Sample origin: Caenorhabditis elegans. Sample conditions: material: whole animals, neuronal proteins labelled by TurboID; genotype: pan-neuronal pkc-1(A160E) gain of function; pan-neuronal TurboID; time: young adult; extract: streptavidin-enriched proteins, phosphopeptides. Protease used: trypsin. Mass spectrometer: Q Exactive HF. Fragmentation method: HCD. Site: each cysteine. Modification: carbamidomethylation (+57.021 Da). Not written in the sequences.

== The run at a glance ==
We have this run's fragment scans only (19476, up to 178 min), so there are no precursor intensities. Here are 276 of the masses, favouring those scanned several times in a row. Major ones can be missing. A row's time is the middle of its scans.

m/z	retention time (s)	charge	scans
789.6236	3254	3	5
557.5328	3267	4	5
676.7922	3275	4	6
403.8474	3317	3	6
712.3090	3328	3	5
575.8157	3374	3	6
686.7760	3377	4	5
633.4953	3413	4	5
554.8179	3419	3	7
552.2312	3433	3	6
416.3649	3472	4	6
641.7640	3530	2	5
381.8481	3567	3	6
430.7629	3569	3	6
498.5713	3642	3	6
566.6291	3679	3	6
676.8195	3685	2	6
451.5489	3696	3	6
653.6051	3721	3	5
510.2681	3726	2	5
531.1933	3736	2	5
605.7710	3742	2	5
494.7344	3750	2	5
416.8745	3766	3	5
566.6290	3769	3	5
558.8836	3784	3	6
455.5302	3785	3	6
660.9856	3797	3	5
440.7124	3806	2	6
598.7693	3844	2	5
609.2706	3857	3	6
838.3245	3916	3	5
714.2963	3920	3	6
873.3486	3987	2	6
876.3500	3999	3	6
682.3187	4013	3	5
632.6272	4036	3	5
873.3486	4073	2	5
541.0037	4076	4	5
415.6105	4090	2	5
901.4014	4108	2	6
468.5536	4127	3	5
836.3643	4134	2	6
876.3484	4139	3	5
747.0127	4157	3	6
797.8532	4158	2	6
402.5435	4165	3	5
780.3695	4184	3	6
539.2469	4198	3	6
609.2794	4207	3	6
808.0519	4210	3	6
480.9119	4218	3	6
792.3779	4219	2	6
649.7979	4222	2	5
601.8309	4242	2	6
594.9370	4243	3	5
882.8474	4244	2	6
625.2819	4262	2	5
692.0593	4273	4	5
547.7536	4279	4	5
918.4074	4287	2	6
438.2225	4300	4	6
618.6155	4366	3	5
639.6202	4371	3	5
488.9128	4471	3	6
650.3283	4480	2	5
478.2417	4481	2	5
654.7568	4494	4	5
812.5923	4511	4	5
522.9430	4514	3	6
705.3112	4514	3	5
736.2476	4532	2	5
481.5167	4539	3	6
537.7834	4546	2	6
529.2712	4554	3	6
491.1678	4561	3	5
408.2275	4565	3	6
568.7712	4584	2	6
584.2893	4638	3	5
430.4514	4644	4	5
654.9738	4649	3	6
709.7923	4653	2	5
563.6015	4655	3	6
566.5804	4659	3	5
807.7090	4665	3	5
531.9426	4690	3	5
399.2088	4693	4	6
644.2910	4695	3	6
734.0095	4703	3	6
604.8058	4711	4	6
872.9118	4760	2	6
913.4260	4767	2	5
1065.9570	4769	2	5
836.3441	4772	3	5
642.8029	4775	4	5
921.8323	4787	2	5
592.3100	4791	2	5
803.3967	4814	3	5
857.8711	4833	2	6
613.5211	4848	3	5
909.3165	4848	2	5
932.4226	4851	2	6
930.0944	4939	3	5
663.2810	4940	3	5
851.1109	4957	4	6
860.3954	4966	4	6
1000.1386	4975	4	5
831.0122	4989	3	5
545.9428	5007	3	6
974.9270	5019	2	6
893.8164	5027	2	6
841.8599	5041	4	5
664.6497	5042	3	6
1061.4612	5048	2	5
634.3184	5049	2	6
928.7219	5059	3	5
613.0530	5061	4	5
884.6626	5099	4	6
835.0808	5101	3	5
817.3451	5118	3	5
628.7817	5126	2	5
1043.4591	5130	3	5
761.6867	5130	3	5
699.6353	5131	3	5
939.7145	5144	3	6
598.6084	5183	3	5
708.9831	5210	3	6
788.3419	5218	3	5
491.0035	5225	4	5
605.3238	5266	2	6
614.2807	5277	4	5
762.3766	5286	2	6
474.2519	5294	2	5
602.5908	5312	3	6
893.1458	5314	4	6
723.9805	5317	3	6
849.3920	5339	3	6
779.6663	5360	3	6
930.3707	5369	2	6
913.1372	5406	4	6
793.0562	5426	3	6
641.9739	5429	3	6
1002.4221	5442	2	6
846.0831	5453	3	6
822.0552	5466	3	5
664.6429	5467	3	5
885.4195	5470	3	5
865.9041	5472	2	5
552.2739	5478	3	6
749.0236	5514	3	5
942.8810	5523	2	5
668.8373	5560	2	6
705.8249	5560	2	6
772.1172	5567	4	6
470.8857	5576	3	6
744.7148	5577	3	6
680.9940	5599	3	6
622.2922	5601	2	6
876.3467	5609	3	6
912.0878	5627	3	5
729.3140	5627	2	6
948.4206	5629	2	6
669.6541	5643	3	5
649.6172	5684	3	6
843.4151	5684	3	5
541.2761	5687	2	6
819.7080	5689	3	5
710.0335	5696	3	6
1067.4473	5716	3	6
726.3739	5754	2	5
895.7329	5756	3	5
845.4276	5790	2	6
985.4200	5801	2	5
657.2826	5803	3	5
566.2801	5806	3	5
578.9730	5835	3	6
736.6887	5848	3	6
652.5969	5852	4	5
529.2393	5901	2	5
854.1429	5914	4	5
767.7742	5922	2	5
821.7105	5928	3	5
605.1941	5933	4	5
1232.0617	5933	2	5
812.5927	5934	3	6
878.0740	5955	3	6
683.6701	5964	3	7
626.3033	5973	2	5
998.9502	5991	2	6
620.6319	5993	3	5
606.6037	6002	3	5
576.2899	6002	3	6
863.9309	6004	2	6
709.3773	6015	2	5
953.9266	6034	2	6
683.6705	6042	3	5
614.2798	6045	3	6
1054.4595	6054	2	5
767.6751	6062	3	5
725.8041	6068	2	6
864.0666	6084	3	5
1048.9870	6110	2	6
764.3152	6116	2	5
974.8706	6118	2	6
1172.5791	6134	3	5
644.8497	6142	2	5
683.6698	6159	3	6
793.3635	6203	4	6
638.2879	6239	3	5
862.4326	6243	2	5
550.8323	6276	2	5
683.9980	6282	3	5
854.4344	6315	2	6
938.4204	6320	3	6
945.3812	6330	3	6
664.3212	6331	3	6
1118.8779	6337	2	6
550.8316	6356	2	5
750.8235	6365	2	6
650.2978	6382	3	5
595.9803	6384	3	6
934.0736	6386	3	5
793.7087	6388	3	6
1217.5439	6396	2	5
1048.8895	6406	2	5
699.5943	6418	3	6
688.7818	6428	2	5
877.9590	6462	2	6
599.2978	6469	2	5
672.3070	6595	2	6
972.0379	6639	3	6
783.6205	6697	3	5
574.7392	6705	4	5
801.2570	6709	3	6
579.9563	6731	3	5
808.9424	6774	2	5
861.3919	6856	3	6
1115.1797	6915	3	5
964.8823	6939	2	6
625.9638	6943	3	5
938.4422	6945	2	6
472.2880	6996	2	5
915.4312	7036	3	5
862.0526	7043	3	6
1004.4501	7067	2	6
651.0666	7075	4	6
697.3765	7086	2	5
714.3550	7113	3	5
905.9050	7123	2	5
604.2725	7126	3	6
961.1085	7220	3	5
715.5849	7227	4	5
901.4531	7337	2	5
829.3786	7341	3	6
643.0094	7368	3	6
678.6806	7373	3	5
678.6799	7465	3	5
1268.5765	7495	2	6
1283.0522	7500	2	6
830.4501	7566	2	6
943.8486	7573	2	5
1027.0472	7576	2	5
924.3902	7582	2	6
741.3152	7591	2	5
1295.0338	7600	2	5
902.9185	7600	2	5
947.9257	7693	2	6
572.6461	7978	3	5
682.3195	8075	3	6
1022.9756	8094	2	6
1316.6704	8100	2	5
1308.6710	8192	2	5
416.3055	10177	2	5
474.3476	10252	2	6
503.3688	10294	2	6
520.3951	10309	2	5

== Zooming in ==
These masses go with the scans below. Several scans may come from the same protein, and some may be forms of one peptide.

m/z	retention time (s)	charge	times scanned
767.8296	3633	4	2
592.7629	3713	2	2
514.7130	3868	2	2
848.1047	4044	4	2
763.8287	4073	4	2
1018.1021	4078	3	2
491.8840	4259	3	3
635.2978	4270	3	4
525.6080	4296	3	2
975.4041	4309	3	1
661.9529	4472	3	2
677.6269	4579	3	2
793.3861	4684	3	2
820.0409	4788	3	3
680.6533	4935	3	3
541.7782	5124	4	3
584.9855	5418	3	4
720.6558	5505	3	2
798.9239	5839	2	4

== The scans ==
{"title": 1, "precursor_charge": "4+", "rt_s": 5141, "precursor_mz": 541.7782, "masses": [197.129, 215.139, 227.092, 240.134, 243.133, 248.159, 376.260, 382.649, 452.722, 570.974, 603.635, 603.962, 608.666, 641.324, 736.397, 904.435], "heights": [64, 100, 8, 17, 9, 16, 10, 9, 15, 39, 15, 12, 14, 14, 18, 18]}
Assigned peaks: a2 at 215.139, y13 2+ at 736.397, y8 at 904.435, y2 at 248.159, y8 2+ at 452.722, y16 3+ at 603.635, y17 3+ at 641.324, y3 at 376.260, b2 at 243.133
Interpretation: EILGLS[+79.9663]PDKVKPNSDDKTK [probable, 90%]

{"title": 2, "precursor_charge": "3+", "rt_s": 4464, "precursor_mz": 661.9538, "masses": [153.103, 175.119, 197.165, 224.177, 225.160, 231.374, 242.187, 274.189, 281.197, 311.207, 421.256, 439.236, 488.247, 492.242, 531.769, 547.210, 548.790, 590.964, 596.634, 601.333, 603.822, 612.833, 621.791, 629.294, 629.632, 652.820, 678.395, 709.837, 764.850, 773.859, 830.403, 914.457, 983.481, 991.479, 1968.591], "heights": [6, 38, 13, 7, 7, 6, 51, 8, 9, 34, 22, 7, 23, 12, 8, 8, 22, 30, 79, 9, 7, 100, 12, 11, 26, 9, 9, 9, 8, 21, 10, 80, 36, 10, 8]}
Assigned peaks: b2 at 242.187, y1 at 175.119, y3 at 421.256, p-H3PO4 3+ at 629.294, y8-H3PO4 at 991.479, y5 at 678.395, y9-H3PO4 2+ at 531.769, y2 at 274.189, b2-H2O at 224.177, b2-NH3 at 225.160
Interpretation: KLESAQS[+79.9663]ADS[+79.9663]EEKFVR [possible, 50%] or KLES[+79.9663]AQSADS[+79.9663]EEKFVR [unlikely, 35%] or KLES[+79.9663]AQS[+79.9663]ADSEEKFVR [unlikely, 5%]

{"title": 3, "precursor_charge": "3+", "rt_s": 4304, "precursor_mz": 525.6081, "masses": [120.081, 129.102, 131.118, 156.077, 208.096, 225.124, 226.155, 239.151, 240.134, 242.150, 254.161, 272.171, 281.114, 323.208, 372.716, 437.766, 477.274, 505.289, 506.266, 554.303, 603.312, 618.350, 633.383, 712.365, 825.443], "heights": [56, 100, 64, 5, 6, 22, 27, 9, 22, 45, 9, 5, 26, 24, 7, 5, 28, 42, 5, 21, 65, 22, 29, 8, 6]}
Assigned peaks: y5 at 603.312, imm F at 120.081, b2 at 242.150, internal KP at 226.155, y2 at 281.114, internal PPK at 323.208, y11-H3PO4 2+ at 618.350, b2-NH3 at 225.124, y10-H3PO4 2+ at 554.303, internal PR at 254.161, y4 at 506.266, b8-H3PO4 2+ at 437.766
Interpretation: LQKPRPAT[+79.9663]PPKFD [probable, 90%]

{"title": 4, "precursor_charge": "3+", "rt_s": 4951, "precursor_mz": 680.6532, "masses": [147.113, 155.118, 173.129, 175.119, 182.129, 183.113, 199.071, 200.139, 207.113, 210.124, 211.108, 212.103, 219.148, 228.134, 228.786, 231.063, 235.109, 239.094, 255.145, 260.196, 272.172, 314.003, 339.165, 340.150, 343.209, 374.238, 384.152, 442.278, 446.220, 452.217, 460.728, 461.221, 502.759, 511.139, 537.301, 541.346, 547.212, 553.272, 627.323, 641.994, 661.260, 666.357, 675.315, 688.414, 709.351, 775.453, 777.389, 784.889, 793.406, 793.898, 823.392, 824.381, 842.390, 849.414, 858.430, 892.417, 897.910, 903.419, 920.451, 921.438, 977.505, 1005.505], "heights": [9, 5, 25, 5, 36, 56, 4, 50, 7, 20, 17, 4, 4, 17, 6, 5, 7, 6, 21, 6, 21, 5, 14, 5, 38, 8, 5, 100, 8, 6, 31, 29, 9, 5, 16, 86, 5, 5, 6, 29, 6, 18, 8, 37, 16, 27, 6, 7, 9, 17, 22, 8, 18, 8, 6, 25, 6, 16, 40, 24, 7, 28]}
Assigned peaks: a2 at 200.139, y8 at 920.451, y8 2+ at 460.728, y7 at 823.392, b2-H2O at 210.124, y14 2+ at 842.390, b2 at 228.134, b2-NH3 at 211.108, y4 at 537.301, y6 at 709.351, y8-NH3 at 903.419, b3-H2O at 339.165, y14-H3PO4 2+ at 793.406, y1 at 147.113, y3 at 374.238, y15-H2O 2+ at 897.910, internal PNGDYN at 661.260, y2 at 260.196, y8-NH3 2+ at 452.217, internal PNGD at 384.152, internal PNGDY at 547.212, b3-NH3 at 340.150
Interpretation: QVEPERTS[+79.9663]IPNGDYNLK [likely, 65%] or QVEPERT[+79.9663]SIPNGDYNLK [unlikely, 35%]

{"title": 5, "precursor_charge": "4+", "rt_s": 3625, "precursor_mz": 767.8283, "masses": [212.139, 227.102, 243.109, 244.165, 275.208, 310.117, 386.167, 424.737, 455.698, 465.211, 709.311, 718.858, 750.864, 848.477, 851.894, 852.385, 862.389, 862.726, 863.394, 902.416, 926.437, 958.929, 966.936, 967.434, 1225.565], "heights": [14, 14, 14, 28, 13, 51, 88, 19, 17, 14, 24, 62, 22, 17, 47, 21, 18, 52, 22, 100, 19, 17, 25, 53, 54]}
Assigned peaks: y16 2+ at 902.416, b4-H3PO4 at 386.167, y17 2+ M+1 at 967.434, y23 3+ M+1 at 862.726, y15 2+ at 851.894, y17 2+ at 966.936, b7-H3PO4 at 709.311, y13 2+ at 750.864, y7 2+ at 424.737, y23 3+ at 862.389, internal PE at 227.102, internal NQ at 243.109, y2 at 275.208
Interpretation: TSQS[+79.9663]PPESNQETSDAHNQSDAM[+15.9949]NQLKK [likely, 65%] or TS[+79.9663]QSPPESNQETSDAHNQSDAM[+15.9949]NQLKK [unlikely, 10%] or T[+79.9663]SQSPPESNQETSDAHNQSDAM[+15.9949]NQLKK [unlikely, 10%] or something unlisted [unlikely, 15%]

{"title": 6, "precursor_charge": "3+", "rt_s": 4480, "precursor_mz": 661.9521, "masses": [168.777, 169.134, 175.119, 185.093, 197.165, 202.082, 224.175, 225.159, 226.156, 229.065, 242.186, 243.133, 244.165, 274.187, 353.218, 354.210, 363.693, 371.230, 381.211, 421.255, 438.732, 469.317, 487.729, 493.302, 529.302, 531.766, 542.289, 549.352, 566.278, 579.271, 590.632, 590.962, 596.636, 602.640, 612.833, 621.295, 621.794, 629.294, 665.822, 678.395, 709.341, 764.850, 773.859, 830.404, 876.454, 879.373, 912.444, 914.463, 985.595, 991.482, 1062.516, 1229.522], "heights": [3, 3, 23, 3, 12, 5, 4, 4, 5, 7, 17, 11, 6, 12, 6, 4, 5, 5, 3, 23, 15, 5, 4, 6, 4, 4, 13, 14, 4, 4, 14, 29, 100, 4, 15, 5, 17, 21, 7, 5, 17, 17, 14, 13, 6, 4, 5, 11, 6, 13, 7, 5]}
Assigned peaks: y1 at 175.119, y3 at 421.255, p-H3PO4 3+ at 629.294, b2 at 242.186, y7-H3PO4 2+ at 438.732, y4 at 549.352, y8-H3PO4 at 991.482, y2 at 274.187, y9-H3PO4 at 1062.516, y7-H3PO4 at 876.454, b3-H2O at 353.218, y10-H3PO4 at 1229.522, y5 at 678.395, b3 at 371.230, b7-H3PO4 2+ at 363.693, b9-H3PO4 at 912.444, y15-H3PO4 2+ at 879.373, b2-H2O at 224.175, b5 at 529.302, b2-NH3 at 225.159, y7 2+ at 487.729, y9-H3PO4 2+ at 531.766
Interpretation: KLESAQS[+79.9663]ADS[+79.9663]EEKFVR [confident, 98%]

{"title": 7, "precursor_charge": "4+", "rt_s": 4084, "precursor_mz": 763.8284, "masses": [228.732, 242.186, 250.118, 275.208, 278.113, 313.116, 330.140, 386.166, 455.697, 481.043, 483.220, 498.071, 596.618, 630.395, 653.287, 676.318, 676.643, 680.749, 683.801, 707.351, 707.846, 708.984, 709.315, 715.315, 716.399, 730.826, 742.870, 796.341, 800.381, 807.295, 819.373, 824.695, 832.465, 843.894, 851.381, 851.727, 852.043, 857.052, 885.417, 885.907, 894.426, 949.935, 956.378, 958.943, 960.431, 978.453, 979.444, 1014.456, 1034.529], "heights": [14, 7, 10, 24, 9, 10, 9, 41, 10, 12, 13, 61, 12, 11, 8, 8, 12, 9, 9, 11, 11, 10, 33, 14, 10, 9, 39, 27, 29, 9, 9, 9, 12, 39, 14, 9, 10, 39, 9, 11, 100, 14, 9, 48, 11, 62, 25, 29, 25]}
Assigned peaks: y16 2+ at 894.426, y17 2+ at 958.943, b4-H3PO4 at 386.166, y23 3+ at 857.052, y13 2+ at 742.870, y15 2+ at 843.894, b7-H3PO4 at 709.315, y14 2+ at 800.381, y18-NH3 2+ at 1014.456, b8-H3PO4 at 796.341, y9 at 1034.529, y2 at 275.208, y17-H2O 2+ at 949.935, b5-H3PO4 at 483.220, y7 at 832.465, y16 3+ at 596.618, y16-NH3 2+ at 885.907, y5 at 630.395, y12 2+ at 707.351, internal SNQ at 330.140, b7 at 807.295, y22 3+ at 824.695, y16-H2O 2+ at 885.417, internal PPESNQ at 653.287, internal LK at 242.186
Interpretation: TSQS[+79.9663]PPESNQETSDAHNQSDAMNQLKK [likely, 80%] or TS[+79.9663]QSPPESNQETSDAHNQSDAMNQLKK [unlikely, 10%] or T[+79.9663]SQSPPESNQETSDAHNQSDAMNQLKK [unlikely, 5%]

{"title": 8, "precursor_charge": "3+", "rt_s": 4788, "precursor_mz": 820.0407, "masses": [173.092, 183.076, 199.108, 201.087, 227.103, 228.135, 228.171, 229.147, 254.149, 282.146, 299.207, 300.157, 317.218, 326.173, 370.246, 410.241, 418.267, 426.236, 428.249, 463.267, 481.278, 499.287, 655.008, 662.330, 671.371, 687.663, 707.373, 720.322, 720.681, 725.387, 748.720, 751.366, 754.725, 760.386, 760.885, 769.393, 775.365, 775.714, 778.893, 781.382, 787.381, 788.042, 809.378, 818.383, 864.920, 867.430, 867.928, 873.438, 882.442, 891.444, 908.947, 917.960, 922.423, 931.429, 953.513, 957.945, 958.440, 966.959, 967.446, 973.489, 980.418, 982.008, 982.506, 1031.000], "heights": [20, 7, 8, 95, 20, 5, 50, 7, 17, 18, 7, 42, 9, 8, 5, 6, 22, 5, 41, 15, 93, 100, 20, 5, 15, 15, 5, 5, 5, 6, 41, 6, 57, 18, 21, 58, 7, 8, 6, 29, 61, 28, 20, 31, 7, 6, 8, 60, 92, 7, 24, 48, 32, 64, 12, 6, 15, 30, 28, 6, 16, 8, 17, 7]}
Assigned peaks: b5 at 499.287, b2 at 201.087, b5-H2O at 481.278, y17-H3PO4 2+ at 931.429, p-H3PO4 3+ at 787.381, internal VK at 228.171, b3 at 300.157, b4 at 428.249, y15-H3PO4 2+ at 818.383, y18-H3PO4 2+ at 966.959, y4 at 418.267, internal PE at 227.103, a2 at 173.092, b3-H2O at 282.146, y17 2+ at 980.418, y7-H3PO4 at 671.371, y3 at 317.218, internal PE-CO at 199.108, internal EPV at 326.173, b2-H2O at 183.076, y3-H2O at 299.207, y19-H3PO4 2+ at 1031.000, b4-H2O at 410.241, b7 at 725.387, internal KAPE at 426.236, y13-H3PO4 2+ at 720.322, internal AVKA at 370.246, b7-H2O at 707.373
Interpretation: EAVKAPEPVECVGS[+79.9663]RPSS[+79.9663]TGLK [possible, 45%] or EAVKAPEPVECVGS[+79.9663]RPS[+79.9663]STGLK [possible, 40%] or something unlisted [unlikely, 15%]

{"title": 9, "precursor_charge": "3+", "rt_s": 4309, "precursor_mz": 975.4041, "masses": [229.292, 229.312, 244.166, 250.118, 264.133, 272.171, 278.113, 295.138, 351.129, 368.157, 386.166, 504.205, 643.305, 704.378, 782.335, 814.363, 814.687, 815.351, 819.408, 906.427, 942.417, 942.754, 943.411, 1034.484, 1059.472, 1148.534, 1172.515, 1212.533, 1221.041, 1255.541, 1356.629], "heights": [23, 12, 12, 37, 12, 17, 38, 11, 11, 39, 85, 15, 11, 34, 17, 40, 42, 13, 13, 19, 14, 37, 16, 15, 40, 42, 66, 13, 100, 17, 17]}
Assigned peaks: y22 2+ at 1221.041, b4-H3PO4 at 386.166, y21 2+ at 1172.515, y10 at 1148.534, y19 2+ at 1059.472, p-H3PO4 3+ at 942.754, y6 at 704.378, y8 at 906.427, y12 at 1356.629, y23-H3PO4 2+ at 1255.541, y9 at 1034.484, y22-NH3 2+ at 1212.533, y7 at 819.408, y11 2+ at 643.305
Interpretation: TSQS[+79.9663]PPESNQETSDAHNQSDAMNQLK [likely, 75%] or TS[+79.9663]QSPPESNQETSDAHNQSDAMNQLK [unlikely, 10%] or something unlisted [unlikely, 15%]

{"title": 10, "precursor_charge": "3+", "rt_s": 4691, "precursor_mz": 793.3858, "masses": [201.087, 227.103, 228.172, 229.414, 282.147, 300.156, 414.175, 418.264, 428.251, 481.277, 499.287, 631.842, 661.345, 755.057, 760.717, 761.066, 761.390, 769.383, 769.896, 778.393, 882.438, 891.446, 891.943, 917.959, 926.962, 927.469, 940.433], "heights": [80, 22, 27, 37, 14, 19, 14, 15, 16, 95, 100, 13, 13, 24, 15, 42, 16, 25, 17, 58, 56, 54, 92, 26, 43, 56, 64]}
Assigned peaks: b5 at 499.287, b5-H2O at 481.277, y17-H3PO4 2+ M+1 at 891.943, b2 at 201.087, y17 2+ at 940.433, y15-H3PO4 2+ at 778.393, y18-H3PO4 2+ M+1 at 927.469, y17-H3PO4 2+ at 891.446, y18-H3PO4 2+ at 926.962, internal VK at 228.172, internal PE at 227.103, b3 at 300.156, b4 at 428.251, y4 at 418.264, p-H3PO4 3+ at 760.717, b3-H2O at 282.147
Interpretation: EAVKAPEPVECVGS[+79.9663]RPSSTGLK [unlikely, 30%] or EAVKAPEPVECVGSRPSS[+79.9663]TGLK [unlikely, 30%] or EAVKAPEPVECVGSRPS[+79.9663]STGLK [unlikely, 25%] or something unlisted [unlikely, 15%]

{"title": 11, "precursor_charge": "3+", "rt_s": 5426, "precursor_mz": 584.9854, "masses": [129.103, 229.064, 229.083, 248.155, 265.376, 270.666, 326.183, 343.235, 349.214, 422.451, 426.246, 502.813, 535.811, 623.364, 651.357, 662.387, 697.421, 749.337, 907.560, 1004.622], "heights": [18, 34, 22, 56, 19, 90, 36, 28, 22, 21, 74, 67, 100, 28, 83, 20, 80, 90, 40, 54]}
Assigned peaks: b6 at 749.337, b6-H3PO4 at 651.357, y7 at 697.421, b4-H3PO4 at 426.246, y10 2+ at 502.813, y10 at 1004.622, y9 at 907.560, b6-H3PO4 2+ at 326.183, y3 at 343.235, y7 2+ at 349.214, y1-H2O at 129.103
Interpretation: RSLS[+79.9663]PQPPLPSVAPVK [likely, 80%] or RS[+79.9663]LSPQPPLPSVAPVK [unlikely, 10%]

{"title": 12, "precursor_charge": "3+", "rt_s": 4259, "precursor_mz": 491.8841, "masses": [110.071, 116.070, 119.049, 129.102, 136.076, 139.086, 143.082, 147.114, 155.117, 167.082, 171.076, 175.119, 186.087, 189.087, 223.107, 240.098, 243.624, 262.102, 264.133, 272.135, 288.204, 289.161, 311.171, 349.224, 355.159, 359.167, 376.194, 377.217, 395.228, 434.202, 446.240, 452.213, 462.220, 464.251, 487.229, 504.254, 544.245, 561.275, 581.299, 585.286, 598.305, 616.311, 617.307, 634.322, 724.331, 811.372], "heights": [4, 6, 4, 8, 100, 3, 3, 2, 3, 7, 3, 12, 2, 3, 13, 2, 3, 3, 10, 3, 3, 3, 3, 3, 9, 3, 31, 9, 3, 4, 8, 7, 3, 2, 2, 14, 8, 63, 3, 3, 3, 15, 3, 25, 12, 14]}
Assigned peaks: imm Y at 136.076, y5 at 561.275, y3 at 376.194, y4 at 504.254, y7 at 811.372, y1 at 175.119, y6 at 724.331, b4-H3PO4 at 355.159, y5-NH3 at 544.245, b5-H3PO4 at 452.213, b2 at 189.087, b2-H2O at 171.076, y2 at 289.161, y2-NH3 at 272.135, internal PPLS at 395.228, y4-H2O 2+ at 243.624, y3-NH3 at 359.167, internal GQ at 186.087, y4-NH3 at 487.229
Interpretation: STS[+79.9663]PPLSYGQSNR [probable, 95%]

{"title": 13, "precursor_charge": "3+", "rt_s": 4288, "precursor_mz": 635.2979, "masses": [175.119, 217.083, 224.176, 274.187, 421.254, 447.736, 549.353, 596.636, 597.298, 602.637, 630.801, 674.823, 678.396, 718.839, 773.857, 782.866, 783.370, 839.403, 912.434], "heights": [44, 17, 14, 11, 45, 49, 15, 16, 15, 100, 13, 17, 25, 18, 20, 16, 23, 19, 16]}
Compared with scan 6, the neutral mass is about 79.96 Da lighter. The peaks in common include that scan's y1, y2, y3, y4 and y5. Shifted by that mass, divided by the ion's charge: that scan's y7 2+ to 447.736.
Assigned peaks: p-H3PO4 3+ at 602.637, y7 2+ at 447.736, y3 at 421.254, y1 at 175.119, y5 at 678.396, y14-H3PO4 2+ M+1 at 783.370, y15-H3PO4 2+ at 839.403, y12-H3PO4 2+ at 674.823, internal ES at 217.083, y14-H3PO4 2+ at 782.866, b9-H3PO4 at 912.434, y4 at 549.353, b2-H2O at 224.176, y2 at 274.187
Interpretation: KLESAQS[+79.9663]ADSEEKFVR [likely, 65%] or KLES[+79.9663]AQSADSEEKFVR [unlikely, 25%]

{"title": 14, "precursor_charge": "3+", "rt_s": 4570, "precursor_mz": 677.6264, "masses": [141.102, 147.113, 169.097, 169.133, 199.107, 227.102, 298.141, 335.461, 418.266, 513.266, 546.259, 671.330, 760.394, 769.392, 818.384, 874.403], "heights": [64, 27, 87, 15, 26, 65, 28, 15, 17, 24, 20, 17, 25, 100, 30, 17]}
Assigned peaks: b2 at 169.097, internal PE at 227.102, a2 at 141.102, y15-H3PO4 2+ at 818.384, b3 at 298.141, y1 at 147.113, internal PE-CO at 199.107, y4 at 418.266
Interpretation: APEPVECVGSRPS[+79.9663]S[+79.9663]TGLK [unlikely, 20%] or APEPVECVGS[+79.9663]RPSS[+79.9663]TGLK [unlikely, 15%] or APEPVECVGS[+79.9663]RPS[+79.9663]STGLK [unlikely, 15%] or something unlisted [possible, 50%]

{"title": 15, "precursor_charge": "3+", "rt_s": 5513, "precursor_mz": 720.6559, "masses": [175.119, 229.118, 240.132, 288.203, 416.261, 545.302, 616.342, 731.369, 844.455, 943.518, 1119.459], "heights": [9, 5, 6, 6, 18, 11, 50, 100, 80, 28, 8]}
Assigned peaks: y6 at 731.369, y7 at 844.455, y5 at 616.342, y8 at 943.518, y3 at 416.261, y4 at 545.302, y1 at 175.119, b10-H3PO4 at 1119.459, y2 at 288.203, b2-H2O at 240.132, internal EV at 229.118
Interpretation: EKS[+79.9663]FETGNDEVIDAEQIR [possible, 55%] or EKSFET[+79.9663]GNDEVIDAEQIR [unlikely, 35%]

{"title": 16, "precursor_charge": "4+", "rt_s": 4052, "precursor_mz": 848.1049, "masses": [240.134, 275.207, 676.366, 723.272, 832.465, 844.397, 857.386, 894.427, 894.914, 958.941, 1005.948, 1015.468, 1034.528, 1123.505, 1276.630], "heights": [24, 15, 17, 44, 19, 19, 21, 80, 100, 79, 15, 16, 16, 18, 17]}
Assigned peaks: y16 2+ at 894.427, y17 2+ at 958.941, b6-H3PO4 at 723.272, b2-H2O at 240.134, y7 at 832.465, y20 2+ at 1123.505, y11 at 1276.630, y9 at 1034.528, y2 at 275.207
Interpretation: EKTS[+79.9663]QS[+79.9663]PPESNQETSDAHNQSDAMNQLKK [possible, 50%] or EKT[+79.9663]SQS[+79.9663]PPESNQETSDAHNQSDAMNQLKK [unlikely, 30%] or EKT[+79.9663]S[+79.9663]QSPPESNQETSDAHNQSDAMNQLKK [unlikely, 5%] or something unlisted [unlikely, 15%]

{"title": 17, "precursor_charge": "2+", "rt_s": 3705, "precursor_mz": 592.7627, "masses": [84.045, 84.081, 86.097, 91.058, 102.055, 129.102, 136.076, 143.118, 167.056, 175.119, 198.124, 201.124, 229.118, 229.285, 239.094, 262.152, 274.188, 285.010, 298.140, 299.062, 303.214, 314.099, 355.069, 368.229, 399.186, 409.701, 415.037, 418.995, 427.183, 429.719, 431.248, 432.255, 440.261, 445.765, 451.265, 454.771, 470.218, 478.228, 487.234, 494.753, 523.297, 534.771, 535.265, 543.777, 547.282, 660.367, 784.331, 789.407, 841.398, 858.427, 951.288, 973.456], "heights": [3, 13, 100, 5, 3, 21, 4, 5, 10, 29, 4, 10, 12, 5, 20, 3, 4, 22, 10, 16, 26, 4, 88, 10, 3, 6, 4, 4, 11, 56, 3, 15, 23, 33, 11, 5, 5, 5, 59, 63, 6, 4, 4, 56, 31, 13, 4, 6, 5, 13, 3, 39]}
Assigned peaks: imm L/I at 86.097, y8-H3PO4 2+ at 487.234, y7-H3PO4 2+ at 429.719, p-H3PO4 2+ at 543.777, y8-H3PO4 at 973.456, y4 at 547.282, y1 at 175.119, y2 at 303.214, y3 at 432.255, y5 at 660.367, y7-H3PO4 at 858.427, imm K-NH3 at 84.081, b2 at 229.118, b4-H3PO4 at 427.183, b3-H3PO4 at 298.140, a2 at 201.124, y6 at 789.407, b7-H3PO4 at 784.331, imm E at 102.055, imm E-H2O at 84.045
Interpretation: IDS[+79.9663]EIDEKR [confident, 99%]

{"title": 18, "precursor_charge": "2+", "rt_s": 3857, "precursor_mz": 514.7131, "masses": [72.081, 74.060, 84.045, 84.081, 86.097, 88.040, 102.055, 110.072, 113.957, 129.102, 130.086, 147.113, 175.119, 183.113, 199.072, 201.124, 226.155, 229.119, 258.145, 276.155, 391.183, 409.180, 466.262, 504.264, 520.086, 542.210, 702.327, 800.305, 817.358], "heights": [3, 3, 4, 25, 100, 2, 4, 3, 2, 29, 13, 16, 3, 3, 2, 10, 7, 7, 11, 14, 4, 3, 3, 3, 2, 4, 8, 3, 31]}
Relative to scan 17, this peptide measures about 156.10 Da lighter. The peaks in common include that scan's b2. Moved by the same mass: scan 17's y2 to 147.113 (y1 here), y3 to 276.155 (y2 here), y4 to 391.183 (y3 here), y5 to 504.264 (y4 here).
Assigned peaks: imm L/I at 86.097, y7-H3PO4 at 817.358, y1-H2O at 129.102, imm K-NH3 at 84.081, y1 at 147.113, y2 at 276.155, y1-NH3 at 130.086, y2-H2O at 258.145, a2 at 201.124, y6-H3PO4 at 702.327, b2 at 229.119, y3 at 391.183, imm E-H2O at 84.045, imm E at 102.055, y7-H3PO4 2+ at 409.180, y6 at 800.305, y4 at 504.264, imm D at 88.040
Interpretation: IDS[+79.9663]EIDEK [confident, 98%]

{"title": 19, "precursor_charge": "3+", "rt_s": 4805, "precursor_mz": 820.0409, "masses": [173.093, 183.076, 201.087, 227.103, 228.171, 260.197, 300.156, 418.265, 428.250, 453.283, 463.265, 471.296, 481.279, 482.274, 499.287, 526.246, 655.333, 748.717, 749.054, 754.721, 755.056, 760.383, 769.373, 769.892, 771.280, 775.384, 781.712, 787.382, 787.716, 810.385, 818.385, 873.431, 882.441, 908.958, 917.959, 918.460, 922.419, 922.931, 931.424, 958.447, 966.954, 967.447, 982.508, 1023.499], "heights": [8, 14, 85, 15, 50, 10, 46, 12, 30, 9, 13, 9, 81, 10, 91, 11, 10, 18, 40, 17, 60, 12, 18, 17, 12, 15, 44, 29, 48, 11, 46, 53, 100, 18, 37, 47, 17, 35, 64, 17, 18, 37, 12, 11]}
Assigned peaks: b5 at 499.287, b2 at 201.087, b5-H2O at 481.279, y17-H3PO4 2+ at 931.424, internal VK at 228.171, p-H3PO4 3+ M+1 at 787.716, y15-H3PO4 2+ at 818.385, b3 at 300.156, b4 at 428.250, p-H3PO4 3+ at 787.382, y18-H3PO4 2+ at 966.954, internal PE at 227.103, b2-H2O at 183.076, y4 at 418.265, y10-H3PO4 2+ at 526.246, b12 2+ at 655.333, y2 at 260.197, a5 at 471.296, a2 at 173.093
Interpretation: EAVKAPEPVECVGS[+79.9663]RPSS[+79.9663]TGLK [unlikely, 30%] or EAVKAPEPVECVGS[+79.9663]RPS[+79.9663]STGLK [unlikely, 25%] or EAVKAPEPVECVGSRPS[+79.9663]S[+79.9663]TGLK [unlikely, 20%] or EAVKAPEPVECVGS[+79.9663]RPSST[+79.9663]GLK [unlikely, 5%] or something unlisted [unlikely, 20%]

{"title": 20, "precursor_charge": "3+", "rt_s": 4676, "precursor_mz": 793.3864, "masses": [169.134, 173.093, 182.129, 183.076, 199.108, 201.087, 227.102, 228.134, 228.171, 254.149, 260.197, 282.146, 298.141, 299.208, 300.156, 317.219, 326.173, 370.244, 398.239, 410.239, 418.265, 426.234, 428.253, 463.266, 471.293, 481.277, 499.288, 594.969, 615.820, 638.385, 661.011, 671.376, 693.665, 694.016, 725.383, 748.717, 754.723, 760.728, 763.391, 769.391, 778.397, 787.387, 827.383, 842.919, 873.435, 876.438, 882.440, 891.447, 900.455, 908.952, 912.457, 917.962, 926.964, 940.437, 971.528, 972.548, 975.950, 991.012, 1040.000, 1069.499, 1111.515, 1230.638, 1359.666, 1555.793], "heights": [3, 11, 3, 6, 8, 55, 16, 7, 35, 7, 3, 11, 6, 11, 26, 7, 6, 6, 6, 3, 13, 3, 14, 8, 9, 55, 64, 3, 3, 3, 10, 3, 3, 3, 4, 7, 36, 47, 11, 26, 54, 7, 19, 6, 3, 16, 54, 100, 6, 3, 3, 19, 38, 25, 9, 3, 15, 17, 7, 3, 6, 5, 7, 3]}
Assigned peaks: y17-H3PO4 2+ at 891.447, b5 at 499.288, b2 at 201.087, b5-H2O at 481.277, y15-H3PO4 2+ at 778.397, p-H3PO4 3+ at 760.728, y18-H3PO4 2+ at 926.964, internal VK at 228.171, b3 at 300.156, y17 2+ at 940.437, y15 2+ at 827.383, y19-H3PO4 2+ at 991.012, internal PE at 227.102, y18 2+ at 975.950, b4 at 428.253, y4 at 418.265, b3-H2O at 282.146, a2 at 173.093, y3-H2O at 299.208, a5 at 471.293, y10-H3PO4 at 971.528, internal PE-CO at 199.108, p-H2O 3+ at 787.387, y3 at 317.219, y13-H3PO4 at 1359.666, y19 2+ at 1040.000, b2-H2O at 183.076, y16-H3PO4 2+ at 842.919, internal AVKA at 370.244, internal EPV at 326.173, internal APE at 298.141, y12-H3PO4 at 1230.638, b7 at 725.383, y15-H3PO4 at 1555.793, y12-H3PO4 2+ at 615.820, y10 at 1069.499, y2 at 260.197, y19 3+ at 693.665, b4-H2O at 410.239, internal KAPE at 426.234, y7-H3PO4 at 671.376
Interpretation: EAVKAPEPVECVGSRPSS[+79.9663]TGLK [possible, 40%] or EAVKAPEPVECVGSRPS[+79.9663]STGLK [unlikely, 35%] or EAVKAPEPVECVGS[+79.9663]RPSSTGLK [unlikely, 25%]

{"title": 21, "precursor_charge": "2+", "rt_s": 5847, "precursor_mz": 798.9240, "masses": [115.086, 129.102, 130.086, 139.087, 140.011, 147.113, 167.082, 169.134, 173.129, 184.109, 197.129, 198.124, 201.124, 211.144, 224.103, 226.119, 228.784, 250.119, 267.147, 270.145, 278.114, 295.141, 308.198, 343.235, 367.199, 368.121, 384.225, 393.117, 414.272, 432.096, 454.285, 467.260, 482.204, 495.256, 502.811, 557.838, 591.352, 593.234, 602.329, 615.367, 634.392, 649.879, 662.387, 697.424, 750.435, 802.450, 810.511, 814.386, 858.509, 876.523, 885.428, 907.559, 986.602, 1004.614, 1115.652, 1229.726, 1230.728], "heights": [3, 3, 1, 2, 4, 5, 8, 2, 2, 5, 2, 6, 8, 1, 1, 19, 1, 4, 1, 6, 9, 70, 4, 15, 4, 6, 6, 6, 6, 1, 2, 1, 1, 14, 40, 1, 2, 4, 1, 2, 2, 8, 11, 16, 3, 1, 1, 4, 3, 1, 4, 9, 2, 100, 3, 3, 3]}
Assigned peaks: y10 at 1004.614, y10 2+ at 502.811, internal PQ at 226.119, y7 at 697.424, y3 at 343.235, b5-H3PO4 at 495.256, y9 at 907.559, b2 at 201.124, y13-H3PO4 2+ at 649.879, y4 at 414.272, internal S[+79.9663]PQ at 393.117, internal PQ-CO at 198.124, b3 at 368.121, b3-H3PO4 at 270.145, y1 at 147.113, internal PPL at 308.198, b4-H3PO4 at 367.199, b5 at 593.234, y12 M+1 at 1230.728, y12 at 1229.726, y11-NH3 at 1115.652, y1-H2O at 129.102, internal PV-CO at 169.134, y9 2+ at 454.285, internal PPLPSV at 591.352, internal PV at 197.129, y12 2+ at 615.367, y10-H2O at 986.602, a2 at 173.129, y11-H2O 2+ at 557.838, y1-NH3 at 130.086, b8-H3PO4 at 802.450, y8 at 810.511, internal PL at 211.144
Interpretation: SLS[+79.9663]PQPPLPSVAPVK [confident, 99%]

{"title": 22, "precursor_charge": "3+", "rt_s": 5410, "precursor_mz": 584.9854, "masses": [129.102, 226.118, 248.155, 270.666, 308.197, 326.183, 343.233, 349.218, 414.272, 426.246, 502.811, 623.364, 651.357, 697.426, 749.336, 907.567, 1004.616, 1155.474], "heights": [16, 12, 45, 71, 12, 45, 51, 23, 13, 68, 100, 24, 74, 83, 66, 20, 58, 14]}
Against scan 21, this peptide measures about 156.10 Da heavier. Recurring here: scan 21's y3, y4, y7, y9, y10 and y10 2+. Shifted by that mass: that scan's b5 to 749.336 (b6 here).
Assigned peaks: y10 2+ at 502.811, y7 at 697.426, b6-H3PO4 at 651.357, b4-H3PO4 at 426.246, b6 at 749.336, y10 at 1004.616, y3 at 343.233, b6-H3PO4 2+ at 326.183, y7 2+ at 349.218, y9 at 907.567, y1-H2O at 129.102, y4 at 414.272, internal PPL at 308.197, internal PQ at 226.118
Interpretation: RSLS[+79.9663]PQPPLPSVAPVK [likely, 80%] or RS[+79.9663]LSPQPPLPSVAPVK [unlikely, 10%]

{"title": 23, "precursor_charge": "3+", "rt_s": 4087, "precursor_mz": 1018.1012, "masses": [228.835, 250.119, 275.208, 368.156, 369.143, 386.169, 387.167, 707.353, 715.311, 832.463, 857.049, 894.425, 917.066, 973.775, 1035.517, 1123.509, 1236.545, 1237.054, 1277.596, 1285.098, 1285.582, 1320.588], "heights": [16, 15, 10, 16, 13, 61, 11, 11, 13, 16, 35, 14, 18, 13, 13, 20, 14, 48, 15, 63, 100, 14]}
Assigned peaks: y23 2+ at 1285.098, b4-H3PO4 at 386.169, y20 2+ at 1123.509, y7 at 832.463, y16 2+ at 894.425, y22 2+ at 1236.545, y12 2+ at 707.353, y2 at 275.208
Interpretation: TSQS[+79.9663]PPESNQETSDAHNQSDAMNQLKK [possible, 45%] or TS[+79.9663]QSPPESNQETSDAHNQSDAMNQLKK [unlikely, 25%] or T[+79.9663]SQSPPESNQETSDAHNQSDAMNQLKK [unlikely, 15%]

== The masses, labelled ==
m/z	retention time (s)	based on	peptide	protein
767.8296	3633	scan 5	TSQS[+79.9663]PPESNQETSDAHNQSDAM[+15.9949]NQLKK (site uncertain)	ifet-1
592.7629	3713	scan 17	IDS[+79.9663]EIDEKR	AMPK1_CBM domain-containing protein (H2L049)
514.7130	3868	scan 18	IDS[+79.9663]EIDEK	AMPK1_CBM domain-containing protein (H2L049)
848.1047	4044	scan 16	EKTS[+79.9663]QS[+79.9663]PPESNQETSDAHNQSDAMNQLKK (site uncertain)	ifet-1
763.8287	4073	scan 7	TSQS[+79.9663]PPESNQETSDAHNQSDAMNQLKK (site uncertain)	ifet-1
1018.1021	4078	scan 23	TSQS[+79.9663]PPESNQETSDAHNQSDAMNQLKK (site uncertain)	ifet-1
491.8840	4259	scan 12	STS[+79.9663]PPLSYGQSNR	pqn-59
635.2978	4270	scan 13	KLESAQS[+79.9663]ADSEEKFVR (site uncertain)	AMPK1_CBM domain-containing protein (H2L049)
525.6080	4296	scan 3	LQKPRPAT[+79.9663]PPKFD	depd-5
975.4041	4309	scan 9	TSQS[+79.9663]PPESNQETSDAHNQSDAMNQLK (site uncertain)	ifet-1
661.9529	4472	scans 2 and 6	KLESAQS[+79.9663]ADS[+79.9663]EEKFVR	AMPK1_CBM domain-containing protein (H2L049)
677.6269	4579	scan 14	APEPVECVGSRPS[+79.9663]S[+79.9663]TGLK (only a guess)	ifet-1, if the peptide is right
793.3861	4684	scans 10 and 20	EAVKAPEPVECVGSRPSS[+79.9663]TGLK (site uncertain)	ifet-1
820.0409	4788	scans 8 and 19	EAVKAPEPVECVGS[+79.9663]RPSS[+79.9663]TGLK (site uncertain)	ifet-1
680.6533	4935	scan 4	QVEPERTS[+79.9663]IPNGDYNLK (site uncertain)	pqn-59
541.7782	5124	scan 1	EILGLS[+79.9663]PDKVKPNSDDKTK	depd-5
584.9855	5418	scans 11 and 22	RSLS[+79.9663]PQPPLPSVAPVK (site uncertain)	pqn-59
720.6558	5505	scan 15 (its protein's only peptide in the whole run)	EKS[+79.9663]FETGNDEVIDAEQIR (site uncertain)	Flocculation protein FLO11-like (Q94314) (rests on one peptide)
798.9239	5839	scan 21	SLS[+79.9663]PQPPLPSVAPVK	pqn-59

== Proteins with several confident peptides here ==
- Scans 1 and 3: 2 peptides of DEP domain-containing protein (depd-5, A0ACB1G5X2). These scans cover residues 610-628 and 1706-1718 of its 1718 residues.
- Scans 2, 6, 13, 17 and 18: 3 peptides of AMPK1_CBM domain-containing protein (CELE_F46H5.7, H2L049). These scans cover residues 207-231 of its 578 residues.
- Scans 4, 11, 12, 21 and 22: 4 peptides of Prion-like (glutamine/asparagine-rich) domain bearing protein pqn-59 (pqn-59, O61708). These scans cover residues 252-267 and 416-445 of its 712 residues.
- Scans 5, 7, 8, 9, 10, 16, 20 and 23: 4 peptides of Translational repressor ifet-1 (ifet-1, Q20898). These scans cover residues 236-257 and 573-601 of its 761 residues. Scans 14 and 19 may belong here too.